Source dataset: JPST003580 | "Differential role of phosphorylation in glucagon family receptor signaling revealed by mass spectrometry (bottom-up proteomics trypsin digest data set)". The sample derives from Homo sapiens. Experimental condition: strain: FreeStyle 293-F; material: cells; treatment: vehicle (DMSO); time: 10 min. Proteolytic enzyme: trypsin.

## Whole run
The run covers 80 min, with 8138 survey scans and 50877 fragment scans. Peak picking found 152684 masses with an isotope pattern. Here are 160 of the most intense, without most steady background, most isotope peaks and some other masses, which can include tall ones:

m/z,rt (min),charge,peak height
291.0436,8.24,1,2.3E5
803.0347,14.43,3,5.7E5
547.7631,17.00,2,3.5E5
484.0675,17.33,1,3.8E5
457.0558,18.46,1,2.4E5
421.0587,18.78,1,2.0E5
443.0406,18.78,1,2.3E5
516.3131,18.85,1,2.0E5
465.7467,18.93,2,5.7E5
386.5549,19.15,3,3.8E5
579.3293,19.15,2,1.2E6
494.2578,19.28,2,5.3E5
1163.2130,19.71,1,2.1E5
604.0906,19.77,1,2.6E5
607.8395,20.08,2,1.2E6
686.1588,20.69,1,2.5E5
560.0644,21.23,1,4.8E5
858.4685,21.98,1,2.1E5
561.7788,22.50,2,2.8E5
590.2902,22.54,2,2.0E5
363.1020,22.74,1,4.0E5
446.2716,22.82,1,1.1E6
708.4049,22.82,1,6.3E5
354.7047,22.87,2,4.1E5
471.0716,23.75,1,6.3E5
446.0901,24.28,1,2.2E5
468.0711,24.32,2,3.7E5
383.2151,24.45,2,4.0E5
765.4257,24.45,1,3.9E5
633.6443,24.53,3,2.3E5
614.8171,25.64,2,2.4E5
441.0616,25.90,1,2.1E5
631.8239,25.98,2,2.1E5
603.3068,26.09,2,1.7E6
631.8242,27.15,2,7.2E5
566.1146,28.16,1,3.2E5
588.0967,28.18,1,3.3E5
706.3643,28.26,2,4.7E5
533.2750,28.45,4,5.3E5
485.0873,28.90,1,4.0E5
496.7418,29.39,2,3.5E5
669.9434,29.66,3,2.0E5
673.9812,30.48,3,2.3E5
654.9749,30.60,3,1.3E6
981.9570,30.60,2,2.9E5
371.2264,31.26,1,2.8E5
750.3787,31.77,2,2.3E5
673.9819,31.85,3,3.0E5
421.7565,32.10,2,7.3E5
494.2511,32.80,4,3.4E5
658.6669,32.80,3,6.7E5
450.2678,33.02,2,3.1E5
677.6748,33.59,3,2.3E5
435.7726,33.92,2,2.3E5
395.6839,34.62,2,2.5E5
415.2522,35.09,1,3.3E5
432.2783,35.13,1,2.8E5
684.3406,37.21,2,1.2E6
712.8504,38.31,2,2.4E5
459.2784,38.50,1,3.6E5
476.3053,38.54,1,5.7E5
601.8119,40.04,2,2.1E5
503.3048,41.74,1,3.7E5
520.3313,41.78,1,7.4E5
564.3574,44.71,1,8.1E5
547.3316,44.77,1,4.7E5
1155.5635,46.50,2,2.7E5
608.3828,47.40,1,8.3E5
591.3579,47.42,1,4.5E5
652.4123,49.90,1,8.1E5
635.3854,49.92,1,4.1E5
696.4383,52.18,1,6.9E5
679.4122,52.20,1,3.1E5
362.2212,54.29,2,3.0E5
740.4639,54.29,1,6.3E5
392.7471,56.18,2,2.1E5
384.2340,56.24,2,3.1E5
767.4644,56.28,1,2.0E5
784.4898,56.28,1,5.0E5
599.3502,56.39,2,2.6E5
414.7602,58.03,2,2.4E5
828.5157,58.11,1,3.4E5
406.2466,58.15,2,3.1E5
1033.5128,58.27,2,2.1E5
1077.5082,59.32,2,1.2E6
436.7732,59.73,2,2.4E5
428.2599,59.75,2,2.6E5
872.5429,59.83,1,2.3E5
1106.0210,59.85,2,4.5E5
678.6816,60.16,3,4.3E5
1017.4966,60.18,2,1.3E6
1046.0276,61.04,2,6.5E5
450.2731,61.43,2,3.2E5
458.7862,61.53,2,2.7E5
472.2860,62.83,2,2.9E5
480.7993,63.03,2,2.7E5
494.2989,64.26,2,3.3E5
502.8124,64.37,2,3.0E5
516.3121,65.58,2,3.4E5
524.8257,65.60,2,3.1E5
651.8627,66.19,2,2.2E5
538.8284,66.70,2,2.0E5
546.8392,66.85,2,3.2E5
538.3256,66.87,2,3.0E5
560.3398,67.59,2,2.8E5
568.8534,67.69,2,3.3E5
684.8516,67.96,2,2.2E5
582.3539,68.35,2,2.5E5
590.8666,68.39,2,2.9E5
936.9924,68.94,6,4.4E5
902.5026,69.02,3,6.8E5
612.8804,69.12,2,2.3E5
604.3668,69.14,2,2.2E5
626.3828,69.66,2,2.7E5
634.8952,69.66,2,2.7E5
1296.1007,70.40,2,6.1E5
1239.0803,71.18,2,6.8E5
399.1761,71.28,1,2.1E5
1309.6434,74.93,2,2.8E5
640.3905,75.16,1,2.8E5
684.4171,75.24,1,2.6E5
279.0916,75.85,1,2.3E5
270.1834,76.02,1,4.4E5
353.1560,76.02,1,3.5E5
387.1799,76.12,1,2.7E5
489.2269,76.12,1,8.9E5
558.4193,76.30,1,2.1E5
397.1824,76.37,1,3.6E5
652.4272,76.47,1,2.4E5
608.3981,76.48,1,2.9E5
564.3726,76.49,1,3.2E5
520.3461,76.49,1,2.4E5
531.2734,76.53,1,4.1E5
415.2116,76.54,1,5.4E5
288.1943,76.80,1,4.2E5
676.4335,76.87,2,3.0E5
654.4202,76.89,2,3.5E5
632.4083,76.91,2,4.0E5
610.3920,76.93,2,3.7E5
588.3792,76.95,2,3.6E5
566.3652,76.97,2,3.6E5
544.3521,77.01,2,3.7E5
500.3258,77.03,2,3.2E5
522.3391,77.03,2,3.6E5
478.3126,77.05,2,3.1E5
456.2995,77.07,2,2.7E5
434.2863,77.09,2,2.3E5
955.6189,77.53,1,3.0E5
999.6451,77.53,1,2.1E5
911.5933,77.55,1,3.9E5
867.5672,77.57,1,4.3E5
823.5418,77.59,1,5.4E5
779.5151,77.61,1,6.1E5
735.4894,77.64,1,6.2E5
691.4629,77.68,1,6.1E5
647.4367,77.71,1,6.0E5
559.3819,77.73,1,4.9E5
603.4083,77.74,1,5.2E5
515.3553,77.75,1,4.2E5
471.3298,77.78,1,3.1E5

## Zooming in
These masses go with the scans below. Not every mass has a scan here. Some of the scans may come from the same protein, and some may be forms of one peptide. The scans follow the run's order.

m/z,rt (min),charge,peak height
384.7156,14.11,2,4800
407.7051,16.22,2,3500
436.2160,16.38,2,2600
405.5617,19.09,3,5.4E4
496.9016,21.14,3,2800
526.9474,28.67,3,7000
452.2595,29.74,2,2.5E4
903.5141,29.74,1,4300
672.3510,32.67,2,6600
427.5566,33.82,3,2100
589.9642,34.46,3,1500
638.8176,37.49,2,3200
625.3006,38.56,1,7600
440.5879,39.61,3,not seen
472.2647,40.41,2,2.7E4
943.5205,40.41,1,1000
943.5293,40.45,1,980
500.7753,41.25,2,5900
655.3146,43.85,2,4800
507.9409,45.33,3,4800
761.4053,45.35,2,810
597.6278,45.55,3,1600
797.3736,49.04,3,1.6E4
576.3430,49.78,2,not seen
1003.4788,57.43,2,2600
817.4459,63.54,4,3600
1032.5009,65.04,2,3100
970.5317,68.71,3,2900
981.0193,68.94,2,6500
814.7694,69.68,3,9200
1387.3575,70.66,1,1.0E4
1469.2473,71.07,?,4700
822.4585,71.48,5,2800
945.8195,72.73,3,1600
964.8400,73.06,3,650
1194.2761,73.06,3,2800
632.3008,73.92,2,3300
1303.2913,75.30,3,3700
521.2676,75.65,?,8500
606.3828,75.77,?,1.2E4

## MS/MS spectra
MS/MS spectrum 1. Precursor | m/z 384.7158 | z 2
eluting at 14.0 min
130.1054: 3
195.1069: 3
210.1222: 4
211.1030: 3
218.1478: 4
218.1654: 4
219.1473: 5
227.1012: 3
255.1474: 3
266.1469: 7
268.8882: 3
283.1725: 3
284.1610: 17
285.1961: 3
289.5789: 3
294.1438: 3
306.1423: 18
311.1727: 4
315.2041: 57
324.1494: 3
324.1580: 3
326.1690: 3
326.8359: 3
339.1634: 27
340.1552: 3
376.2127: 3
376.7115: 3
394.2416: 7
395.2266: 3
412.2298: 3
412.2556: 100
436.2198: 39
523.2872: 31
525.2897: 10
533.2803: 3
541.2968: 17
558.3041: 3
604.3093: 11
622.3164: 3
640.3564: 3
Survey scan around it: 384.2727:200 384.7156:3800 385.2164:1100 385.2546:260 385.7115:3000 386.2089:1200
Marked peaks: y2 218.1478, y3 315.2041, y4 412.2556, y5 541.2968, y6 640.3564, b6 622.3164, y4-H2O 394.2416, y4-NH3 395.2266, y5-H2O 523.2872, b2-H2O 210.1222, b3-H2O 339.1634, b3-NH3 340.1552, b4-H2O 436.2198, b5-H2O 533.2803, b6-H2O 604.3093, int EP 227.1012, int PPA 266.1469, int VEP 326.1690
Likeliest peptide: QVEPPAK (very strong)

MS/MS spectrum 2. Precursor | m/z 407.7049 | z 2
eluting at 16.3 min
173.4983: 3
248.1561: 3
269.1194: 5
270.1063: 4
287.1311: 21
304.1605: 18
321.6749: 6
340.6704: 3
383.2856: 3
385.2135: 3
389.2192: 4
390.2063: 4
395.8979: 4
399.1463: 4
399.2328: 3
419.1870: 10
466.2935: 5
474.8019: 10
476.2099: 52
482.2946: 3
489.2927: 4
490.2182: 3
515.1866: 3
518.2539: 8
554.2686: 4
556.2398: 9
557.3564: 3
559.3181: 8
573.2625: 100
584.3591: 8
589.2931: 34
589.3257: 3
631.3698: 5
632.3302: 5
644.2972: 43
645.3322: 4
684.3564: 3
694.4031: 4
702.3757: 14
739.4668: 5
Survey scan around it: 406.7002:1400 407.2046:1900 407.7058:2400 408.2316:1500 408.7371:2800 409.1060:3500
Marked peaks: y2 304.1605, y3 419.1870, y4 476.2099, y5 573.2625, y5^2+ 287.1311, y6 644.2972, y5-NH3 556.2398, int PGD 270.1063, int PGDE 399.1463
Likeliest peptide: GIAPGDER (very strong)

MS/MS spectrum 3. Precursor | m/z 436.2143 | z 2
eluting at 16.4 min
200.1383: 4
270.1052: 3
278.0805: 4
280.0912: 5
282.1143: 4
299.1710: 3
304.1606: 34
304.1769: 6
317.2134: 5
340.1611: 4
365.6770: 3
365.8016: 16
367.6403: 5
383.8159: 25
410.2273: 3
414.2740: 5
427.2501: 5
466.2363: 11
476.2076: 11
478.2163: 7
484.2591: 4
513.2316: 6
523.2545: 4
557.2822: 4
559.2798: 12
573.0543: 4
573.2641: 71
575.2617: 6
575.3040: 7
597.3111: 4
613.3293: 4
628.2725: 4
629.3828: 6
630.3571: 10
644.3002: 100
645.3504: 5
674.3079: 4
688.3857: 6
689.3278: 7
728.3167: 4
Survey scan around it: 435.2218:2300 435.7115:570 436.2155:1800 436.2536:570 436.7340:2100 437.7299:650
Compared with scan 2, the neutral mass is about 57.02 Da heavier. The peaks in common include scan 2's y2, y4, y5 and y6.
Marked peaks: y2 304.1606, y4 476.2076, y5 573.2641, y6 644.3002, b3 299.1710, a2 200.1383
Likeliest peptide: (cam)-GIAPGDER (weak)

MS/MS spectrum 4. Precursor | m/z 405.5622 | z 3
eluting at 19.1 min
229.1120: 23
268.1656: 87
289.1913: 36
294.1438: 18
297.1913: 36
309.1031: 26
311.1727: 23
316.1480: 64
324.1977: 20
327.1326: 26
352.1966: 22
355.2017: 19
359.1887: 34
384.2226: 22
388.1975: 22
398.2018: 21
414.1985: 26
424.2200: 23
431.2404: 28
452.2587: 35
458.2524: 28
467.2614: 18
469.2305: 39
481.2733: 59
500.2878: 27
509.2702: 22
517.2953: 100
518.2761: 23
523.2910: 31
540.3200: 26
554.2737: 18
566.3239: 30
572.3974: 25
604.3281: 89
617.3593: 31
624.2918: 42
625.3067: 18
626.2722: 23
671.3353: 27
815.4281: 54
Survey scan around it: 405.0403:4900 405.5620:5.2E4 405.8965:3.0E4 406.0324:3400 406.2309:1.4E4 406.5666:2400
Marked peaks: y3 289.1913, y5 517.2953, y6 604.3281, b5 540.3200, y9-H2O 815.4281, b2-NH3 268.1656, b4-NH3 452.2587, b5-NH3 523.2910, int SID 316.1480, int KPSA 384.2226, int PSAAS 414.1985
Likeliest peptide: (cam)-VKPSAASIDAAK (very weak); alternatively VK(cam)PSAASIDAAK (very weak)
The doubt is over which residue is modified.

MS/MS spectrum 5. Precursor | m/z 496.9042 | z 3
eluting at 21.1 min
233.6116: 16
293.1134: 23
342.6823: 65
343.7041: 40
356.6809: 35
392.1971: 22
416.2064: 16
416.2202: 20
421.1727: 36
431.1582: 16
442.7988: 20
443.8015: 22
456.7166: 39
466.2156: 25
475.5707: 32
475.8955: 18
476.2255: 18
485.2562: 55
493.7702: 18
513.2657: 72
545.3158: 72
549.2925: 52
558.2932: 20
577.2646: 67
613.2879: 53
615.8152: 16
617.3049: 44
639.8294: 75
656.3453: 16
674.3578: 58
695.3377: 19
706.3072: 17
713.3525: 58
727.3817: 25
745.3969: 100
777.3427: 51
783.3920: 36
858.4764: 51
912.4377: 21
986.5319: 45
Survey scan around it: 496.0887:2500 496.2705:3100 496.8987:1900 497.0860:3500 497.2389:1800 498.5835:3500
Marked peaks: no ion series assigned
Likeliest peptide: unidentified

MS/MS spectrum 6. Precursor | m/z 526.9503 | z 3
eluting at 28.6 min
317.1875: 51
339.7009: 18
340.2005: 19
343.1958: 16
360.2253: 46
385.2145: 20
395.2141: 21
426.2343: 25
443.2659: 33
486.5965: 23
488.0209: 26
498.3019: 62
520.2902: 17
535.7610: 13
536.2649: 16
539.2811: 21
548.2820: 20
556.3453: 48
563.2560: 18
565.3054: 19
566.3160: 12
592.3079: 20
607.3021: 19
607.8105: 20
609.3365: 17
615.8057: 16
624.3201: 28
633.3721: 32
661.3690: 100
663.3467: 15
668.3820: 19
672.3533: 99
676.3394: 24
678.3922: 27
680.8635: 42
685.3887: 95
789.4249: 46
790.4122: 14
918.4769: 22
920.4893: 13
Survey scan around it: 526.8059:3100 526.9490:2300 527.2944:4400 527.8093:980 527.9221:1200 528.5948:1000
Marked peaks: y3 360.2253, y4 548.2820, y6 790.4122, b4 498.3019, b5 661.3690, b6 789.4249, b6^2+ 395.2141, b7 918.4769, y3-NH3 343.1958, a5 633.3721, int RDYQ 563.2560
Likeliest peptide: LLRDYQELM(cam)NVK (moderate); alternatively LLRDYQE(cam)LMNVK (very weak)
The doubt is over which residue is modified.

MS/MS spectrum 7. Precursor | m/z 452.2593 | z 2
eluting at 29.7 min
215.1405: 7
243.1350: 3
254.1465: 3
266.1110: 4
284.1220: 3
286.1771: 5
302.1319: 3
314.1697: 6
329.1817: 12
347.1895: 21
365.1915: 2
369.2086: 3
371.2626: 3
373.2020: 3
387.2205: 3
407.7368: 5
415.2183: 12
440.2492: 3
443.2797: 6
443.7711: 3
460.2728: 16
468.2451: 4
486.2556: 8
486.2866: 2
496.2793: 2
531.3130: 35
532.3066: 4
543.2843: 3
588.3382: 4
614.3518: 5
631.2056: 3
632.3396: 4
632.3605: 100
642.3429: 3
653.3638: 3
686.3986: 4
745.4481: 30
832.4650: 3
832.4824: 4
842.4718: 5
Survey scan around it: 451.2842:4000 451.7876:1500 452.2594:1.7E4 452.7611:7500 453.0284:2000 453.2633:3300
Marked peaks: y3 347.1895, y4 460.2728, y5 531.3130, y6 632.3605, y7 745.4481, y8 832.4824, b4 373.2020, y3-H2O 329.1817, y6-H2O 614.3518, y8-H2O^2+ 407.7368, b3-H2O 254.1465, int IT 215.1405, int LE 243.1350, int ITA 286.1771, int ALE 314.1697, int TALE 415.2183
Likeliest peptide: ASITALEAK (very strong)

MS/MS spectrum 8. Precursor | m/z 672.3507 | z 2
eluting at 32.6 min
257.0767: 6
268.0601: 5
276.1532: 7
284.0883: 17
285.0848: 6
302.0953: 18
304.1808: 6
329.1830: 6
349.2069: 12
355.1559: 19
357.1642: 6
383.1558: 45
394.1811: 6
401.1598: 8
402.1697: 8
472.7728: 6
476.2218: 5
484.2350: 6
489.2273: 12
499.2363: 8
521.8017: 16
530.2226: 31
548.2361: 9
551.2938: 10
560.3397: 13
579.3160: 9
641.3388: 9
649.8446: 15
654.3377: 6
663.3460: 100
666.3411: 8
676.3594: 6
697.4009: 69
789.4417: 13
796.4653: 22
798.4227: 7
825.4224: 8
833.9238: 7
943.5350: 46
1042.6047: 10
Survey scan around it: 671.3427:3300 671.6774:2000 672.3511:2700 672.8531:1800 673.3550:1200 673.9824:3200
Marked peaks: y5 560.3397, y6 697.4009, y6^2+ 349.2069, y7 796.4653, y8 943.5350, y9 1042.6047, y9^2+ 521.8017, y10^2+ 579.3160, b2 302.0953, b3 401.1598, b4 548.2361, b2-H2O 284.0883, b3-H2O 383.1558, b4-H2O 530.2226, p-H2O^2+ 663.3460
Likeliest peptide: E(cam)DVFVHQTAIK (moderate); alternatively (cam)-EDVFVHQTAIK (very weak); alternatively ED(cam)VFVHQTAIK (very weak)
The doubt is over which residue is modified.

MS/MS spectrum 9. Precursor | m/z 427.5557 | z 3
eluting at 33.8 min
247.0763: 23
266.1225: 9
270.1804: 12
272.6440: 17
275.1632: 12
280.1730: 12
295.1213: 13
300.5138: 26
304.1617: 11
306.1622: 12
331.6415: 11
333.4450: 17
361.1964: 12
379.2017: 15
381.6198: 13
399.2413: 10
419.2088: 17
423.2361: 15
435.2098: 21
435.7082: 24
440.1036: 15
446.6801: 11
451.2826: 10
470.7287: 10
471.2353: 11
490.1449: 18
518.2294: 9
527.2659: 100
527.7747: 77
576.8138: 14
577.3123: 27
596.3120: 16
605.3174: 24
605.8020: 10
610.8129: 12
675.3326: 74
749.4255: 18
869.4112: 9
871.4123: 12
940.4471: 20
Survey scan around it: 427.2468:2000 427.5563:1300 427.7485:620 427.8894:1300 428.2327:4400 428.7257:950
Marked peaks: y2 304.1617, y5 675.3326, y6 869.4112, y6^2+ 435.2098, y7 940.4471, y7^2+ 470.7287, y8^2+ 527.2659, y10^2+ 605.3174, y10-H2O^2+ 596.3120, int GVL 270.1804
Likeliest peptide: AGVLAH(cam)LEEER (moderate)

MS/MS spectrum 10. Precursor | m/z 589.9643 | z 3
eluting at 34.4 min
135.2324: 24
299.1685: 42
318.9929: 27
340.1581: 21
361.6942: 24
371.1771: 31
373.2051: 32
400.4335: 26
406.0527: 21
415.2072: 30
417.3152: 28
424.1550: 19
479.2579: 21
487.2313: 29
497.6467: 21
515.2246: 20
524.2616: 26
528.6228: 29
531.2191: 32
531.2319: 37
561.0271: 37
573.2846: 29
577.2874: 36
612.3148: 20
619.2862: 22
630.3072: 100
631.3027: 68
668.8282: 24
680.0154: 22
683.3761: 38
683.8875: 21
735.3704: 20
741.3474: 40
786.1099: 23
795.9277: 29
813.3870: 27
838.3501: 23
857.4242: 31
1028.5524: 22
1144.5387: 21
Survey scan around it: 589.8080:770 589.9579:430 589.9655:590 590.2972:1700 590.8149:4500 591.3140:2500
Marked peaks: y4 531.2319, y5 630.3072, y7 857.4242, y13^2+ 735.3704, b2 299.1685, b6 741.3474, int NIVC(cam) 487.2313
Likeliest peptide: (cam)-LQAQQDAVNIVC(cam)HSK (weak)

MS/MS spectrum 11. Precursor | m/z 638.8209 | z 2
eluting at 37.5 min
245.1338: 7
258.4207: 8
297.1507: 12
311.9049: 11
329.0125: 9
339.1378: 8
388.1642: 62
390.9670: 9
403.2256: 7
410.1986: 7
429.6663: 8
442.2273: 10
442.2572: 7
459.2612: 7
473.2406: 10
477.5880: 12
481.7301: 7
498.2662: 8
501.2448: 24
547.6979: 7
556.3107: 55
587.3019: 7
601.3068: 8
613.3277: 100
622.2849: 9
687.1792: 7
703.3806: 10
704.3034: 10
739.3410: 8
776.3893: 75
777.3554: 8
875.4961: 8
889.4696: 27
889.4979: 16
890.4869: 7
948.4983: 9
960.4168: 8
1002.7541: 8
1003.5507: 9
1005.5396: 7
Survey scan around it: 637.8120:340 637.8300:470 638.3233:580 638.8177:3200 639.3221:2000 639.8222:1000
Marked peaks: y5 459.2612, y6 556.3107, y7 613.3277, y8 776.3893, y9 889.4696, b3 388.1642, b4 501.2448, y5-NH3 442.2273, int PPGTG 410.1986
Likeliest peptide: (cam)-GC(cam)LLYGPPGTGK (weak)

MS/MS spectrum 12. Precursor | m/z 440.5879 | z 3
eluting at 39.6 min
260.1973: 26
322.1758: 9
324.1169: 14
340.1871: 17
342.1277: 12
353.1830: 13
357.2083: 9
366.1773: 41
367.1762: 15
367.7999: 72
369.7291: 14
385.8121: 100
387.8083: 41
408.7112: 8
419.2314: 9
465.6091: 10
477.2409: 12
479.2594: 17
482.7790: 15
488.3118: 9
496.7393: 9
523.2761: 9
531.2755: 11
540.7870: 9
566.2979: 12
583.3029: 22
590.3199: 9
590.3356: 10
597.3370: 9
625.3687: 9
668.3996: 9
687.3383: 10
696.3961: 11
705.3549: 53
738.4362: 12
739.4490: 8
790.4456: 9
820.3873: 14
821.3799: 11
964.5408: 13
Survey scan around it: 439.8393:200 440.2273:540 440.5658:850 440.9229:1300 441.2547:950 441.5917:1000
Marked peaks: no ion series assigned
Likeliest peptide: no peptide assigned

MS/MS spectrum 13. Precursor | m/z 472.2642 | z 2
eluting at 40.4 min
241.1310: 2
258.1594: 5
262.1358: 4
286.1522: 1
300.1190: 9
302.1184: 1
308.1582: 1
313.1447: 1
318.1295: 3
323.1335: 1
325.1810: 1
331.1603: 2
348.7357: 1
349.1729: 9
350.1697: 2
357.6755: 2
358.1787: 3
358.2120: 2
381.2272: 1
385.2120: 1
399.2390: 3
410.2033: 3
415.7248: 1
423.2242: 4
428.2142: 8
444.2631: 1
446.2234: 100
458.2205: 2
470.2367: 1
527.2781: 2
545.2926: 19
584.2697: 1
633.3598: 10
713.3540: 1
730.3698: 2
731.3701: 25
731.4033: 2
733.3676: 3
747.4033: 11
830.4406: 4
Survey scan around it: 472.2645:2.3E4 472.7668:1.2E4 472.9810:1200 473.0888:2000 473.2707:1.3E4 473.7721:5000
Marked peaks: y2 262.1358, y3 349.1729, y4 446.2234, y5 545.2926, y6 731.3701, y7 830.4406, y7^2+ 415.7248, b3 399.2390, y3-H2O 331.1603, y4-H2O 428.2142, y5-H2O 527.2781, y6-H2O 713.3540, y6-NH3^2+ 357.6755, b3-H2O 381.2272, int VW-CO 258.1594, int VW 286.1522, int PSD 300.1190, int WVPS 470.2367
Likeliest peptide: LVWVPSDK (very strong)

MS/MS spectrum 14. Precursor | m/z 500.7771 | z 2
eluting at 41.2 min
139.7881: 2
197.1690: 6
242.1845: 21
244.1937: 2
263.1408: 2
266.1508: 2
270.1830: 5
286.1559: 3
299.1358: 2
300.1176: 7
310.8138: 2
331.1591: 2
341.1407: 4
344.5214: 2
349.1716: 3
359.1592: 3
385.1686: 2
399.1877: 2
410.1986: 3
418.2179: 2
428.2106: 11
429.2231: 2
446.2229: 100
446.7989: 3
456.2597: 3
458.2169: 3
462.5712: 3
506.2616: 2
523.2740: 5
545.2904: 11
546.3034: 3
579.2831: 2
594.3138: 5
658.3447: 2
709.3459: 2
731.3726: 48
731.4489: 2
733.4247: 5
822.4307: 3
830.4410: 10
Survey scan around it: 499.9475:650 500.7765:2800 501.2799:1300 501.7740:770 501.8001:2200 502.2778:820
Relative to scan 13, this peptide measures about 57.03 Da heavier. Recurring here: that scan's y3, y4, y5, y6 and y7. Moved by the same mass: that scan's b3 to 456.2597.
Marked peaks: y3 349.1716, y4 446.2229, y5 545.2904, y6 731.3726, y7 830.4410, b2 270.1830, b3 456.2597, y3-H2O 331.1591, y4-H2O 428.2106, a2 242.1845, int VW 286.1559, int PSD 300.1176, int VPSD 399.1877
Likeliest peptide: (cam)-LVWVPSDK (strong)

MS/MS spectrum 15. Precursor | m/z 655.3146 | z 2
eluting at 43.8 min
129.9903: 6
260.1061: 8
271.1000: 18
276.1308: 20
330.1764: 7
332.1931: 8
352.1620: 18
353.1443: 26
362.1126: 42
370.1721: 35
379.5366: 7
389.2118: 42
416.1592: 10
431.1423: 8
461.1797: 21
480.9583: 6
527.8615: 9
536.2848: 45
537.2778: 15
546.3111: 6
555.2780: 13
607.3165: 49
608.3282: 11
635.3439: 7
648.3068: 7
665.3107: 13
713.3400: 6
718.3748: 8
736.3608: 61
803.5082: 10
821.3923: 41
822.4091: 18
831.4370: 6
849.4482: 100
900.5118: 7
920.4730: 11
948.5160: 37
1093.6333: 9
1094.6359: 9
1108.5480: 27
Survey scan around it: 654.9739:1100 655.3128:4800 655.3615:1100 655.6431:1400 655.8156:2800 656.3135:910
Marked peaks: y3 332.1931, y4 389.2118, y5 536.2848, y6 607.3165, y7 736.3608, y8 849.4482, y9 948.5160, y10 1108.5480, b3 362.1126, b4 461.1797, y8-H2O 831.4370, int C(cam)V 260.1061
Likeliest peptide: SNC(cam)VLEAFGNAK (very strong)

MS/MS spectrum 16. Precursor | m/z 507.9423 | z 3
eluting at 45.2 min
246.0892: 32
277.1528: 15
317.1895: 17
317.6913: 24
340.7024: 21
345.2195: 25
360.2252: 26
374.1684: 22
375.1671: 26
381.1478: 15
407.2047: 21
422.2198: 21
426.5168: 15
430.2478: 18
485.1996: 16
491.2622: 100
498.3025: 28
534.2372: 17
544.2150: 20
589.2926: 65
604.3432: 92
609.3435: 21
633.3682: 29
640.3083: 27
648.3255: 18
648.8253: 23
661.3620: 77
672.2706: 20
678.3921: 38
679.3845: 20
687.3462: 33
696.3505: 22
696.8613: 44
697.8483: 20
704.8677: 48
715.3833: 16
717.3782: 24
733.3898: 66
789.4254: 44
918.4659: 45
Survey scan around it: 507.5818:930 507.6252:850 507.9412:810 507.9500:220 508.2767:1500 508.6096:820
Marked peaks: y3 360.2252, y4 491.2622, y5 604.3432, y6 733.3898, y10^2+ 648.3255, y11^2+ 704.8677, b4 498.3025, b5 661.3620, b6 789.4254, b7 918.4659, y6-H2O 715.3833, y7-H2O^2+ 422.2198, y11-NH3^2+ 696.3505, a5 633.3682, int MN 246.0892, y10^2+ iso1 648.8253
Likeliest peptide: LLRDYQELMNVK (very strong)

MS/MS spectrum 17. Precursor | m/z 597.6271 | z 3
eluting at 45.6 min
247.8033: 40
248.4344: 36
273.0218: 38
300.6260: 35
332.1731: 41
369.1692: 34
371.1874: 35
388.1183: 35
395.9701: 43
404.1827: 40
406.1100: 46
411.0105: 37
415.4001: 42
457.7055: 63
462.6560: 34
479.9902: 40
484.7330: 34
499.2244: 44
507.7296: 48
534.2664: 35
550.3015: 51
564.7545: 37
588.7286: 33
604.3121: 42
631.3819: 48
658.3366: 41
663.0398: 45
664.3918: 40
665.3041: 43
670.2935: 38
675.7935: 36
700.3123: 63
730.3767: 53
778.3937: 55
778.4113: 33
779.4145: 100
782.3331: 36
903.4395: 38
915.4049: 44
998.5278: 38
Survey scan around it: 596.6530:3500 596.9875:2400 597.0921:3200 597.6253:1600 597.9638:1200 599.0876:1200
Marked peaks: y5 550.3015, y7 778.4113, b4^2+ 300.6260, b7^2+ 457.7055, b9^2+ 564.7545
Likeliest peptide: (cam)-FEEHVQSVDIAAFNK (very weak); alternatively FEEH(cam)VQSVDIAAFNK (very weak)
The doubt is over which residue is modified.

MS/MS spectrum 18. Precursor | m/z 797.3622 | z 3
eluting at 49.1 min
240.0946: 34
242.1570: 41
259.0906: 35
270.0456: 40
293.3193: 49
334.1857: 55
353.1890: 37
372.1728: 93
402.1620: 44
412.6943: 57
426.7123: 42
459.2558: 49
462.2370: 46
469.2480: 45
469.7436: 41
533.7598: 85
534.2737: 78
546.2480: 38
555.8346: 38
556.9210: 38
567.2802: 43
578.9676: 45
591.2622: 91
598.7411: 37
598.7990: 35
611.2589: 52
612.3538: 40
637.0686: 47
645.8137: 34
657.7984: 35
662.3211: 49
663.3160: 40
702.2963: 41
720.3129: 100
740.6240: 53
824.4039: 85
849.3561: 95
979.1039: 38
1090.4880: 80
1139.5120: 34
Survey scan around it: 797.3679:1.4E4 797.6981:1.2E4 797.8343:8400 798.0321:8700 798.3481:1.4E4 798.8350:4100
Marked peaks: y4 462.2370, y5 591.2622, y6 720.3129, y7 849.3561, y9 1090.4880, y6-H2O 702.2963, int ELE 372.1728
Likeliest peptide: (cam)-MQQNIQELEEQLEEEESAR (very weak)

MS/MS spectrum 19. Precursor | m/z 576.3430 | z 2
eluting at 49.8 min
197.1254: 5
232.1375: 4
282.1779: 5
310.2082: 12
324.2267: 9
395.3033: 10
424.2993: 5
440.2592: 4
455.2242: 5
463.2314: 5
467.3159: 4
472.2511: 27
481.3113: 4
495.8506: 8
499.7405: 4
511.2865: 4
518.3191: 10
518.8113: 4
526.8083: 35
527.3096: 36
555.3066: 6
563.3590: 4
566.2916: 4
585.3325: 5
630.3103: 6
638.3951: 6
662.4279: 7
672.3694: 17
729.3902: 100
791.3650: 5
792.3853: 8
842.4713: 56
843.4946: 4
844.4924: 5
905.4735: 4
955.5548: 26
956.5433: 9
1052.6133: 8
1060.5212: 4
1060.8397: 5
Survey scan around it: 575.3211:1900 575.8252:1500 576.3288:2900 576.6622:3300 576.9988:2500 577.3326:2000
Marked peaks: y4 472.2511, y5 585.3325, y6 672.3694, y7 729.3902, y8 842.4713, y9 955.5548, y10 1052.6133, y10^2+ 526.8083, b2 197.1254, b3 310.2082, y4-NH3 455.2242, b7-H2O 662.4279, int PLI 324.2267, y10^2+ iso1 527.3096
Likeliest peptide: VPLIGSLPEAR (very strong)

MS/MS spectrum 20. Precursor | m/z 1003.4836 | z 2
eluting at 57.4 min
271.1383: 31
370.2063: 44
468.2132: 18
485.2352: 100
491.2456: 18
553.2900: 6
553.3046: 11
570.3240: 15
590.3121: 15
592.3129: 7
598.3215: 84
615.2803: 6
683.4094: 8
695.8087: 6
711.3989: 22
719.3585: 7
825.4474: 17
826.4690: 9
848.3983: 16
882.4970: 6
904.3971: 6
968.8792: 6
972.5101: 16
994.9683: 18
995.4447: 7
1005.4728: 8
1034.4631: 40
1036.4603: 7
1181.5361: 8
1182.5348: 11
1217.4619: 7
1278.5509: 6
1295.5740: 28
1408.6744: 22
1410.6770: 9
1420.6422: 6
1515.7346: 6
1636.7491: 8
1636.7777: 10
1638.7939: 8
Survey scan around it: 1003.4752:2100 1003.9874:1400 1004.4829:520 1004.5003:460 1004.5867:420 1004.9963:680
Marked peaks: y4 491.2456, y5 590.3121, y6 719.3585, y7 848.3983, y9 1034.4631, y10 1181.5361, y11 1295.5740, y12 1408.6744, y14 1636.7777, b2 271.1383, b3 370.2063, b4 485.2352, b5 598.3215, b6 711.3989, b7 825.4474, b8 972.5101, b13 1515.7346, y11-NH3 1278.5509, b4-NH3 468.2132, a5 570.3240, a6 683.4094, p-NH3^2+ 994.9683, y10 iso1 1182.5348
Likeliest peptide: (cam)-VNVDIINFGEEEVNTEK (moderate)

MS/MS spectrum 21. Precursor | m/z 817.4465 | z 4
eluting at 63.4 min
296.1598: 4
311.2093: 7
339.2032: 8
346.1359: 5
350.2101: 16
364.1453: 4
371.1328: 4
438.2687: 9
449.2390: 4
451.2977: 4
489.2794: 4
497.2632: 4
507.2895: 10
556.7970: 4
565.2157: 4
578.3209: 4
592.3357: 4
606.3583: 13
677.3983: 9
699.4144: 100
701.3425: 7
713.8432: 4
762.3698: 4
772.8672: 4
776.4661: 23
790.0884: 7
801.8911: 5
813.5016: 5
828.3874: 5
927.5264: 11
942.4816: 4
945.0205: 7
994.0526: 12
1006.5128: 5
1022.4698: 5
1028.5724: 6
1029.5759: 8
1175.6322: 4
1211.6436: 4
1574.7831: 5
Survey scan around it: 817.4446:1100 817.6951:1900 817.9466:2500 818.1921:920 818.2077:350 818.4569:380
Marked peaks: no ion series assigned
Likeliest peptide: unidentified

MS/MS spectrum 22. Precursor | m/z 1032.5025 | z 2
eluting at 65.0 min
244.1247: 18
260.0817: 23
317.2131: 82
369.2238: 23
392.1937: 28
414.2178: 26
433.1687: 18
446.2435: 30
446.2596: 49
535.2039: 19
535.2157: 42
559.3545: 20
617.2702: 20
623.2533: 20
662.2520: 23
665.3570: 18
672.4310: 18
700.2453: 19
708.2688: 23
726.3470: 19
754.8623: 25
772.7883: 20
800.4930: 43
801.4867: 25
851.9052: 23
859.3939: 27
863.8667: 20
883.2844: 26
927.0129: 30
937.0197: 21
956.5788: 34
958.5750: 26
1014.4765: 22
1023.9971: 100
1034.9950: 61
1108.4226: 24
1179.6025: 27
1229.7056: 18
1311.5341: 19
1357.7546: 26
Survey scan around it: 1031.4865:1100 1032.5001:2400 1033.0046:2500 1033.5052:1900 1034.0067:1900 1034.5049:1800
Marked peaks: y3 317.2131, y4 446.2596, y5 559.3545, y6 672.4310, y7 800.4930, y9 956.5788, y11 1229.7056, y12 1357.7546, b5 535.2157, b10 1108.4226, p-NH3^2+ 1023.9971
Likeliest peptide: (cam)-GTGFDGDQC(cam)LGVQLLELGK (moderate)

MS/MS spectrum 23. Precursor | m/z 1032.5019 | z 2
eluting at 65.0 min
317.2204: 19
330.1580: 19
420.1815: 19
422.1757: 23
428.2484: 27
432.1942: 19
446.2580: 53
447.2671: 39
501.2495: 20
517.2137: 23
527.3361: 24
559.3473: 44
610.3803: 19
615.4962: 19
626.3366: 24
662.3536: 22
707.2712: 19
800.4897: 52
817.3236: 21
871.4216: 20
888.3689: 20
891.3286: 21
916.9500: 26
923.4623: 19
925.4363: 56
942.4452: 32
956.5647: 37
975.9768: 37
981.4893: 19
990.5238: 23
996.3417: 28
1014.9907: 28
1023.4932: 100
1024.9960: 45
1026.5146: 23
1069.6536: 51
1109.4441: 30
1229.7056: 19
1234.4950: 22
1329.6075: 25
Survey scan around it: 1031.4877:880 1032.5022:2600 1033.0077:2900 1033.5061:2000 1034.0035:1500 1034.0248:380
Marked peaks: y3 317.2204, y4 446.2580, y5 559.3473, y7 800.4897, y9 956.5647, y10 1069.6536, y11 1229.7056, b4 420.1815, b7 707.2712, y4-H2O 428.2484, b5-H2O 517.2137, b8-H2O 817.3236, p-H2O^2+ 1023.4932
Likeliest peptide: (cam)-GTGFDGDQC(cam)LGVQLLELGK (weak)

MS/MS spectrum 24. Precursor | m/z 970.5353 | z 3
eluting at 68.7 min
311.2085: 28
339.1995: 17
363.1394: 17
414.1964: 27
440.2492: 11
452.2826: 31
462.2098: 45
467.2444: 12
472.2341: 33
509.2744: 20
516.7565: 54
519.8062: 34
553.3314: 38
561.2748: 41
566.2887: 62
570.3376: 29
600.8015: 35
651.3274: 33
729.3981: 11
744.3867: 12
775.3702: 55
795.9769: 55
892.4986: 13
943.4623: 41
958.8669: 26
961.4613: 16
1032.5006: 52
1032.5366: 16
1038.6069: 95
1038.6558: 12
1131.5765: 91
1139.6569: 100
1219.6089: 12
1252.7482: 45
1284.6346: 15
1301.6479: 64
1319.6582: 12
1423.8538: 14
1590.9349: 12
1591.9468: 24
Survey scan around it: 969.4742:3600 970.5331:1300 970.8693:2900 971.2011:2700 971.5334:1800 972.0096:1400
Marked peaks: y6 729.3981, y9 1038.6069, y9^2+ 519.8062, y10 1139.6569, y10^2+ 570.3376, y11 1252.7482, y15 1590.9349, y15^2+ 795.9769, b3 363.1394, b4 462.2098, b5 561.2748, b7 775.3702, b9 961.4613, b10 1032.5006, b10^2+ 516.7565, b11 1131.5765, b11^2+ 566.2887, b13 1319.6582, b15^2+ 744.3867, b9-H2O 943.4623, b9-H2O^2+ 472.2341, b12-H2O^2+ 600.8015, b13-H2O 1301.6479, b13-H2O^2+ 651.3274, int PAGL 339.1995, int PAGLI 452.2826, int PAGLIT 553.3314
Likeliest peptide: (pyro)-QNHVVDVSVAVSTPAGLITPIVFNAHIK (strong)

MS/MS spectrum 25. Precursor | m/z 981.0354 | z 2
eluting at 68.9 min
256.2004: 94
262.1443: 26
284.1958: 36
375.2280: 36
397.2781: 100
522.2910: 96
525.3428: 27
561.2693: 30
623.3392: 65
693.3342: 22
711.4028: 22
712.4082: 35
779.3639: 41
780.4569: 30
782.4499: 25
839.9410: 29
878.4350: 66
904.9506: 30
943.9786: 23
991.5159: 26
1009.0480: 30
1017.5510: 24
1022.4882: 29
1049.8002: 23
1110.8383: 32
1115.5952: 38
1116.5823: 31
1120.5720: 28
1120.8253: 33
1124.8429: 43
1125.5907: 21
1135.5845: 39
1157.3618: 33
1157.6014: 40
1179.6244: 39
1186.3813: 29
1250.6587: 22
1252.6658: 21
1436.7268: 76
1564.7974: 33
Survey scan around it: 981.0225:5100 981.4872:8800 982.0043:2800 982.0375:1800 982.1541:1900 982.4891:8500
Marked peaks: y2 262.1443, y3 375.2280, y4 522.2910, y5 623.3392, y10 1179.6244, y11 1250.6587, y13 1436.7268, y14 1564.7974, b2 284.1958, b3 397.2781, b4 525.3428, b6 711.4028, b7 782.4499, a2 256.2004
Likeliest peptide: (cam)-LLLQGEADQSLLTFIDK (moderate)

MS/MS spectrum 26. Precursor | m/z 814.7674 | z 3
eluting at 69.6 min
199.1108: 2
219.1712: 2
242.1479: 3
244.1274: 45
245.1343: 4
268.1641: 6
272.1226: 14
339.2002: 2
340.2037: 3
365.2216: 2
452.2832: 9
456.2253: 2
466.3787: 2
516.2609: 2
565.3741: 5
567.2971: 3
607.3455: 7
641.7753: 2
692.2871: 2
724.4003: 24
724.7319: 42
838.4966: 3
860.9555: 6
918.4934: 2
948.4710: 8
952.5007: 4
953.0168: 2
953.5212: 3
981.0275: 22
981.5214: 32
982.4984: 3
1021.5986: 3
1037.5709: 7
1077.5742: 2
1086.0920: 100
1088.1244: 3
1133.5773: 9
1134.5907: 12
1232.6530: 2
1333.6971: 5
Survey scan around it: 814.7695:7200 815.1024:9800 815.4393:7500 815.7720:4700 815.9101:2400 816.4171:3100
Marked peaks: y3 365.2216, y5 607.3455, y8 948.4710, y10 1133.5773, y10^2+ 567.2971, y11 1232.6530, y12 1333.6971, y17^2+ 952.5007, y18^2+ 981.0275, y19^2+ 1037.5709, y20^2+ 1086.0920, y20^3+ 724.4003, b2 272.1226, b16^2+ 860.9555, b17^2+ 918.4934, y20-NH3^2+ 1077.5742, a2 244.1274, int IGA 242.1479, int PIG 268.1641, int PIGA 339.2002, int PIGAII 565.3741, y20^3+ iso1 724.7319, y18^2+ iso1 981.5214, y10 iso1 1134.5907
Likeliest peptide: (cam)-DVPIGAIIC(cam)ITVGKPEDIEAFK (moderate); alternatively D(cam)VPIGAIIC(cam)ITVGKPEDIEAFK (very weak)
The doubt is over which residue is modified.

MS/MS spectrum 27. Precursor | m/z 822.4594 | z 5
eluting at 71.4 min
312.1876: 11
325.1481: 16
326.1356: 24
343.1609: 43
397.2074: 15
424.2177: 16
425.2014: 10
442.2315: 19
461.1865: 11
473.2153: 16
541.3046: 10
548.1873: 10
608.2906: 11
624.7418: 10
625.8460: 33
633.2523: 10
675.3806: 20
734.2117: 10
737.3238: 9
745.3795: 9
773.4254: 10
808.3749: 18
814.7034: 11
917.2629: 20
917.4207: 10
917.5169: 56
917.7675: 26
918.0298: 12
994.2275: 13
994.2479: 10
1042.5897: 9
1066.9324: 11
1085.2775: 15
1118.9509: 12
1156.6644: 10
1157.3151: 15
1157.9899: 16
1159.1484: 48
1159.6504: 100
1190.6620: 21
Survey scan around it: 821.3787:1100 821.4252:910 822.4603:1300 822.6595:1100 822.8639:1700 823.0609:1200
Marked peaks: y6 608.2906, y7 737.3238, y8 808.3749, y9^2+ 473.2153, y22^2+ 1159.1484, y30^3+ 1042.5897, y32^3+ 1085.2775, y33^3+ 1118.9509, y34^3+ 1156.6644, b3 343.1609, b4 442.2315, b3-H2O 325.1481, b3-NH3 326.1356, b4-H2O 424.2177, b4-NH3 425.2014, y22^2+ iso1 1159.6504
Likeliest peptide: QVDVPTLTGAFGILAAHVPTLQVLRPGLVVVHAEDGTTSK at M+1 (strong)

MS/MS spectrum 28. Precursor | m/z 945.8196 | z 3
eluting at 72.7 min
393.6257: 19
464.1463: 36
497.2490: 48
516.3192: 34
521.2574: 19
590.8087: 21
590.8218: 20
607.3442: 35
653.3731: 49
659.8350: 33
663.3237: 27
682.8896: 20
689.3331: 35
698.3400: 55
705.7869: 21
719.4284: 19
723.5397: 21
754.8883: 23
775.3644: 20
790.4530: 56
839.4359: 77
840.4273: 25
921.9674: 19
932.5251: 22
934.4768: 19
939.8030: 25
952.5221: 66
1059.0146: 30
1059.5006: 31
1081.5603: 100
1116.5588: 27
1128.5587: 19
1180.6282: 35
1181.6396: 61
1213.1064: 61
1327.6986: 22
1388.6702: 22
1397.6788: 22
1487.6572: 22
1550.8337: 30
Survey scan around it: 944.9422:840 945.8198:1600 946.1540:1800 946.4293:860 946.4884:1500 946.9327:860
Marked peaks: y4 516.3192, y5 653.3731, y7 839.4359, y8 952.5221, y9 1081.5603, y10 1180.6282, y10^2+ 590.8218, y11 1327.6986, y19^2+ 1059.0146, b8 719.4284, b9 790.4530, b11 932.5251, b15^2+ 698.3400, b16^2+ 754.8883, b15-H2O^2+ 689.3331, p-H2O^3+ 939.8030, int C(cam)STD 464.1463
Likeliest peptide: AVGALGHLAAAC(cam)STDLFVELADHLLDR (strong)

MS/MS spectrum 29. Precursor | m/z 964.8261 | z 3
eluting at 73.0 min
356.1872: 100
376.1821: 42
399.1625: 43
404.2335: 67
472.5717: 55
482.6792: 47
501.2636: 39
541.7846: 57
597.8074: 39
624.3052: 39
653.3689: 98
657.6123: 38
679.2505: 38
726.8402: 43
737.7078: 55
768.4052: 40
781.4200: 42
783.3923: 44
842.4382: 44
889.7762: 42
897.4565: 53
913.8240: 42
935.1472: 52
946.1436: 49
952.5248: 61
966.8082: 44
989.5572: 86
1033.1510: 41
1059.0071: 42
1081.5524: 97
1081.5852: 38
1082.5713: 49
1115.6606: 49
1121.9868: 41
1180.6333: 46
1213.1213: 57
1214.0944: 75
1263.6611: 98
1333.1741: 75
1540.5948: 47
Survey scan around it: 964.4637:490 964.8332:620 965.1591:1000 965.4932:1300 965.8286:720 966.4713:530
Marked peaks: y5 653.3689, y6 768.4052, y8 952.5248, y9 1081.5524, y10 1180.6333, y19^2+ 1059.0071, y25^2+ 1333.1741, b4 356.1872, b11 989.5572, b15^2+ 726.8402, b16^2+ 783.3923, b18-H2O^2+ 897.4565
Likeliest peptide: (cam)-AVGALGHLAAAC(cam)STDLFVELADHLLDR (very weak)

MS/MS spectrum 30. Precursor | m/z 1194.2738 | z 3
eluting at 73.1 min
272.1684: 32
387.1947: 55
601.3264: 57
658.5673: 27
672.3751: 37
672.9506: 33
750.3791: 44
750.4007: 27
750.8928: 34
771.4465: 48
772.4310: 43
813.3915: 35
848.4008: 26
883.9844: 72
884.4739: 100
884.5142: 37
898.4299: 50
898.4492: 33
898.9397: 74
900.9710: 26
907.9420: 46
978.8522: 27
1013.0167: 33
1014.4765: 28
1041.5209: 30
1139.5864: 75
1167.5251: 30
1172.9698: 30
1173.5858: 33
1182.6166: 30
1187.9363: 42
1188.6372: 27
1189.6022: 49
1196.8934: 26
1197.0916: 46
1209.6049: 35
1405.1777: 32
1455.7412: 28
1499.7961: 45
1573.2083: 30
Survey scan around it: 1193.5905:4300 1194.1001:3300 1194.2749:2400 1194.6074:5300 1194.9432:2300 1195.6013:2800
Marked peaks: y2 272.1684, y3 387.1947, y5 601.3264, y6 672.3751, y7 771.4465, y11 1188.6372, y14 1499.7961, y14^2+ 750.4007, y17^2+ 883.9844, b11 1209.6049, b15^2+ 813.3915, b27^2+ 1405.1777, b17-H2O^2+ 898.4299, p-H2O^3+ 1187.9363, b17-H2O^2+ iso1 898.9397
Likeliest peptide: SLTAGWHVELDPFTASTPLGPVDFGNVVATLDPR at M+1 (moderate)

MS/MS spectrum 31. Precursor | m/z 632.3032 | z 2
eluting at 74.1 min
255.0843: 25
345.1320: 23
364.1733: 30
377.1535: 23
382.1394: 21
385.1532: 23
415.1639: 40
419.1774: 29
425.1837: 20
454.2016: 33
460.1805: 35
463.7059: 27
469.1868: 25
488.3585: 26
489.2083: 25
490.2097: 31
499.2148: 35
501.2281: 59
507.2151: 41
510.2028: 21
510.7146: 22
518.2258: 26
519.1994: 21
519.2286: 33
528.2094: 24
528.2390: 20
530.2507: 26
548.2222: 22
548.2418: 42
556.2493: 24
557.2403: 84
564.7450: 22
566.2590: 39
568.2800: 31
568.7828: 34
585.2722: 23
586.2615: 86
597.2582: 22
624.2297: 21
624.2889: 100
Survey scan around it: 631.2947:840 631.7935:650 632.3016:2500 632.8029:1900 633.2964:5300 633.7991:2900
Marked peaks: no ion series assigned
Likeliest peptide: unknown

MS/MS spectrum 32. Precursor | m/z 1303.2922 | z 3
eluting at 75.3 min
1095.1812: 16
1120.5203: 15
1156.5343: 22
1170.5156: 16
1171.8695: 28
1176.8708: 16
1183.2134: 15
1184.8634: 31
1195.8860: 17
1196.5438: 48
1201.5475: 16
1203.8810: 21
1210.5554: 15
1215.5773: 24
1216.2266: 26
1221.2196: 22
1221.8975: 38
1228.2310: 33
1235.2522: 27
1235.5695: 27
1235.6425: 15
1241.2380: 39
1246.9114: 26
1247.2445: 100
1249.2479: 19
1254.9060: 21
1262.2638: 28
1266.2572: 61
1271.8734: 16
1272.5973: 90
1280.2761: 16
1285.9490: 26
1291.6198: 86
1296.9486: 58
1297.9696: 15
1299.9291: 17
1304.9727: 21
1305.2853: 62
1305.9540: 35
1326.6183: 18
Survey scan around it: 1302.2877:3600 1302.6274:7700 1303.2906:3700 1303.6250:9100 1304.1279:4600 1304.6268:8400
Marked peaks: no ion series assigned
Likeliest peptide: unassigned

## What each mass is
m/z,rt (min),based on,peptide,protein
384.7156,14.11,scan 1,QVEPPAK,EEF1D
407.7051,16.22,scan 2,GIAPGDER,PRKDC
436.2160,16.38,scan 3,(cam)-GIAPGDER (uncertain),"PRKDC, if the peptide is right"
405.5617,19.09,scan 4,(cam)-VKPSAASIDAAK (only a guess),"Streptavidin (P22629) of Streptomyces avidinii, a contaminant, if the peptide is right"
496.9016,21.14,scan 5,unknown,-
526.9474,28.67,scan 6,LLRDYQELM(cam)NVK (site uncertain),"KRT2 (or a close relative), a contaminant"
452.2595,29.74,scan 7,ASITALEAK,MYH9
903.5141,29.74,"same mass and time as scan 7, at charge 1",ASITALEAK,MYH9
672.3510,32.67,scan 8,E(cam)DVFVHQTAIK (site uncertain),YBX3 (or a close relative)
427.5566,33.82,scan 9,AGVLAH(cam)LEEER (uncertain),"MYH9 (or a close relative), if the peptide is right"
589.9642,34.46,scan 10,(cam)-LQAQQDAVNIVC(cam)HSK (only a guess),"PSMD4, if the peptide is right"
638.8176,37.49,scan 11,(cam)-GC(cam)LLYGPPGTGK (only a guess),"PSMC6, if the peptide is right"
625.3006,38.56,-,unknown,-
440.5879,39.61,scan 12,unknown,-
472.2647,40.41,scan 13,LVWVPSDK,MYH9
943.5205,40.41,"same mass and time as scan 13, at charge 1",LVWVPSDK,MYH9
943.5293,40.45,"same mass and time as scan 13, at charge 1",LVWVPSDK,MYH9
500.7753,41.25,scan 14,(cam)-LVWVPSDK,MYH9
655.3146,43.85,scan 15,SNC(cam)VLEAFGNAK,MYO1D
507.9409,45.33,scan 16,LLRDYQELMNVK,"KRT2 (or a close relative), a contaminant"
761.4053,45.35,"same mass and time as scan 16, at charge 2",LLRDYQELMNVK,"KRT2 (or a close relative), a contaminant"
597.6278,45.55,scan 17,(cam)-FEEHVQSVDIAAFNK (only a guess),"EEF1D, if the peptide is right"
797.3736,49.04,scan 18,(cam)-MQQNIQELEEQLEEEESAR (only a guess),"MYH9, if the peptide is right"
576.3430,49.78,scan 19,VPLIGSLPEAR,QPCTL
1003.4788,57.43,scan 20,(cam)-VNVDIINFGEEEVNTEK (uncertain),"PSMD4 (or a close relative), if the peptide is right"
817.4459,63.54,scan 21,unknown,-
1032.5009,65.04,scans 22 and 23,(cam)-GTGFDGDQC(cam)LGVQLLELGK (uncertain),"WDHD1, if the peptide is right"
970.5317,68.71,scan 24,(pyro)-QNHVVDVSVAVSTPAGLITPIVFNAHIK,DLAT
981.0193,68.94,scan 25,(cam)-LLLQGEADQSLLTFIDK (uncertain),"PRKDC, if the peptide is right"
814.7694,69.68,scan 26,(cam)-DVPIGAIIC(cam)ITVGKPEDIEAFK (uncertain),"DLAT, if the peptide is right"
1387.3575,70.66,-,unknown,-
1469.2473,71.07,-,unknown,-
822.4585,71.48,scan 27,QVDVPTLTGAFGILAAHVPTLQVLRPGLVVVHAEDGTTSK at M+1,ATP5F1D
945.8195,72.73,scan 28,AVGALGHLAAAC(cam)STDLFVELADHLLDR,CAND2
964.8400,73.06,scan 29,(cam)-AVGALGHLAAAC(cam)STDLFVELADHLLDR (only a guess),"CAND2, if the peptide is right"
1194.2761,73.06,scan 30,SLTAGWHVELDPFTASTPLGPVDFGNVVATLDPR at M+1 (uncertain),"QPCTL, if the peptide is right"
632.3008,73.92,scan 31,unknown,-
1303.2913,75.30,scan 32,unknown,-
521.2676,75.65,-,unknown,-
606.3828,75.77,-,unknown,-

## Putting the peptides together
- Scans 7, 13 and 14: 2 peptides of Myosin-9 (MYH9, P35579). These scans cover residues 31-38 and 1807-1815 of its 1960 residues. Scans 9 and 18 may belong here too.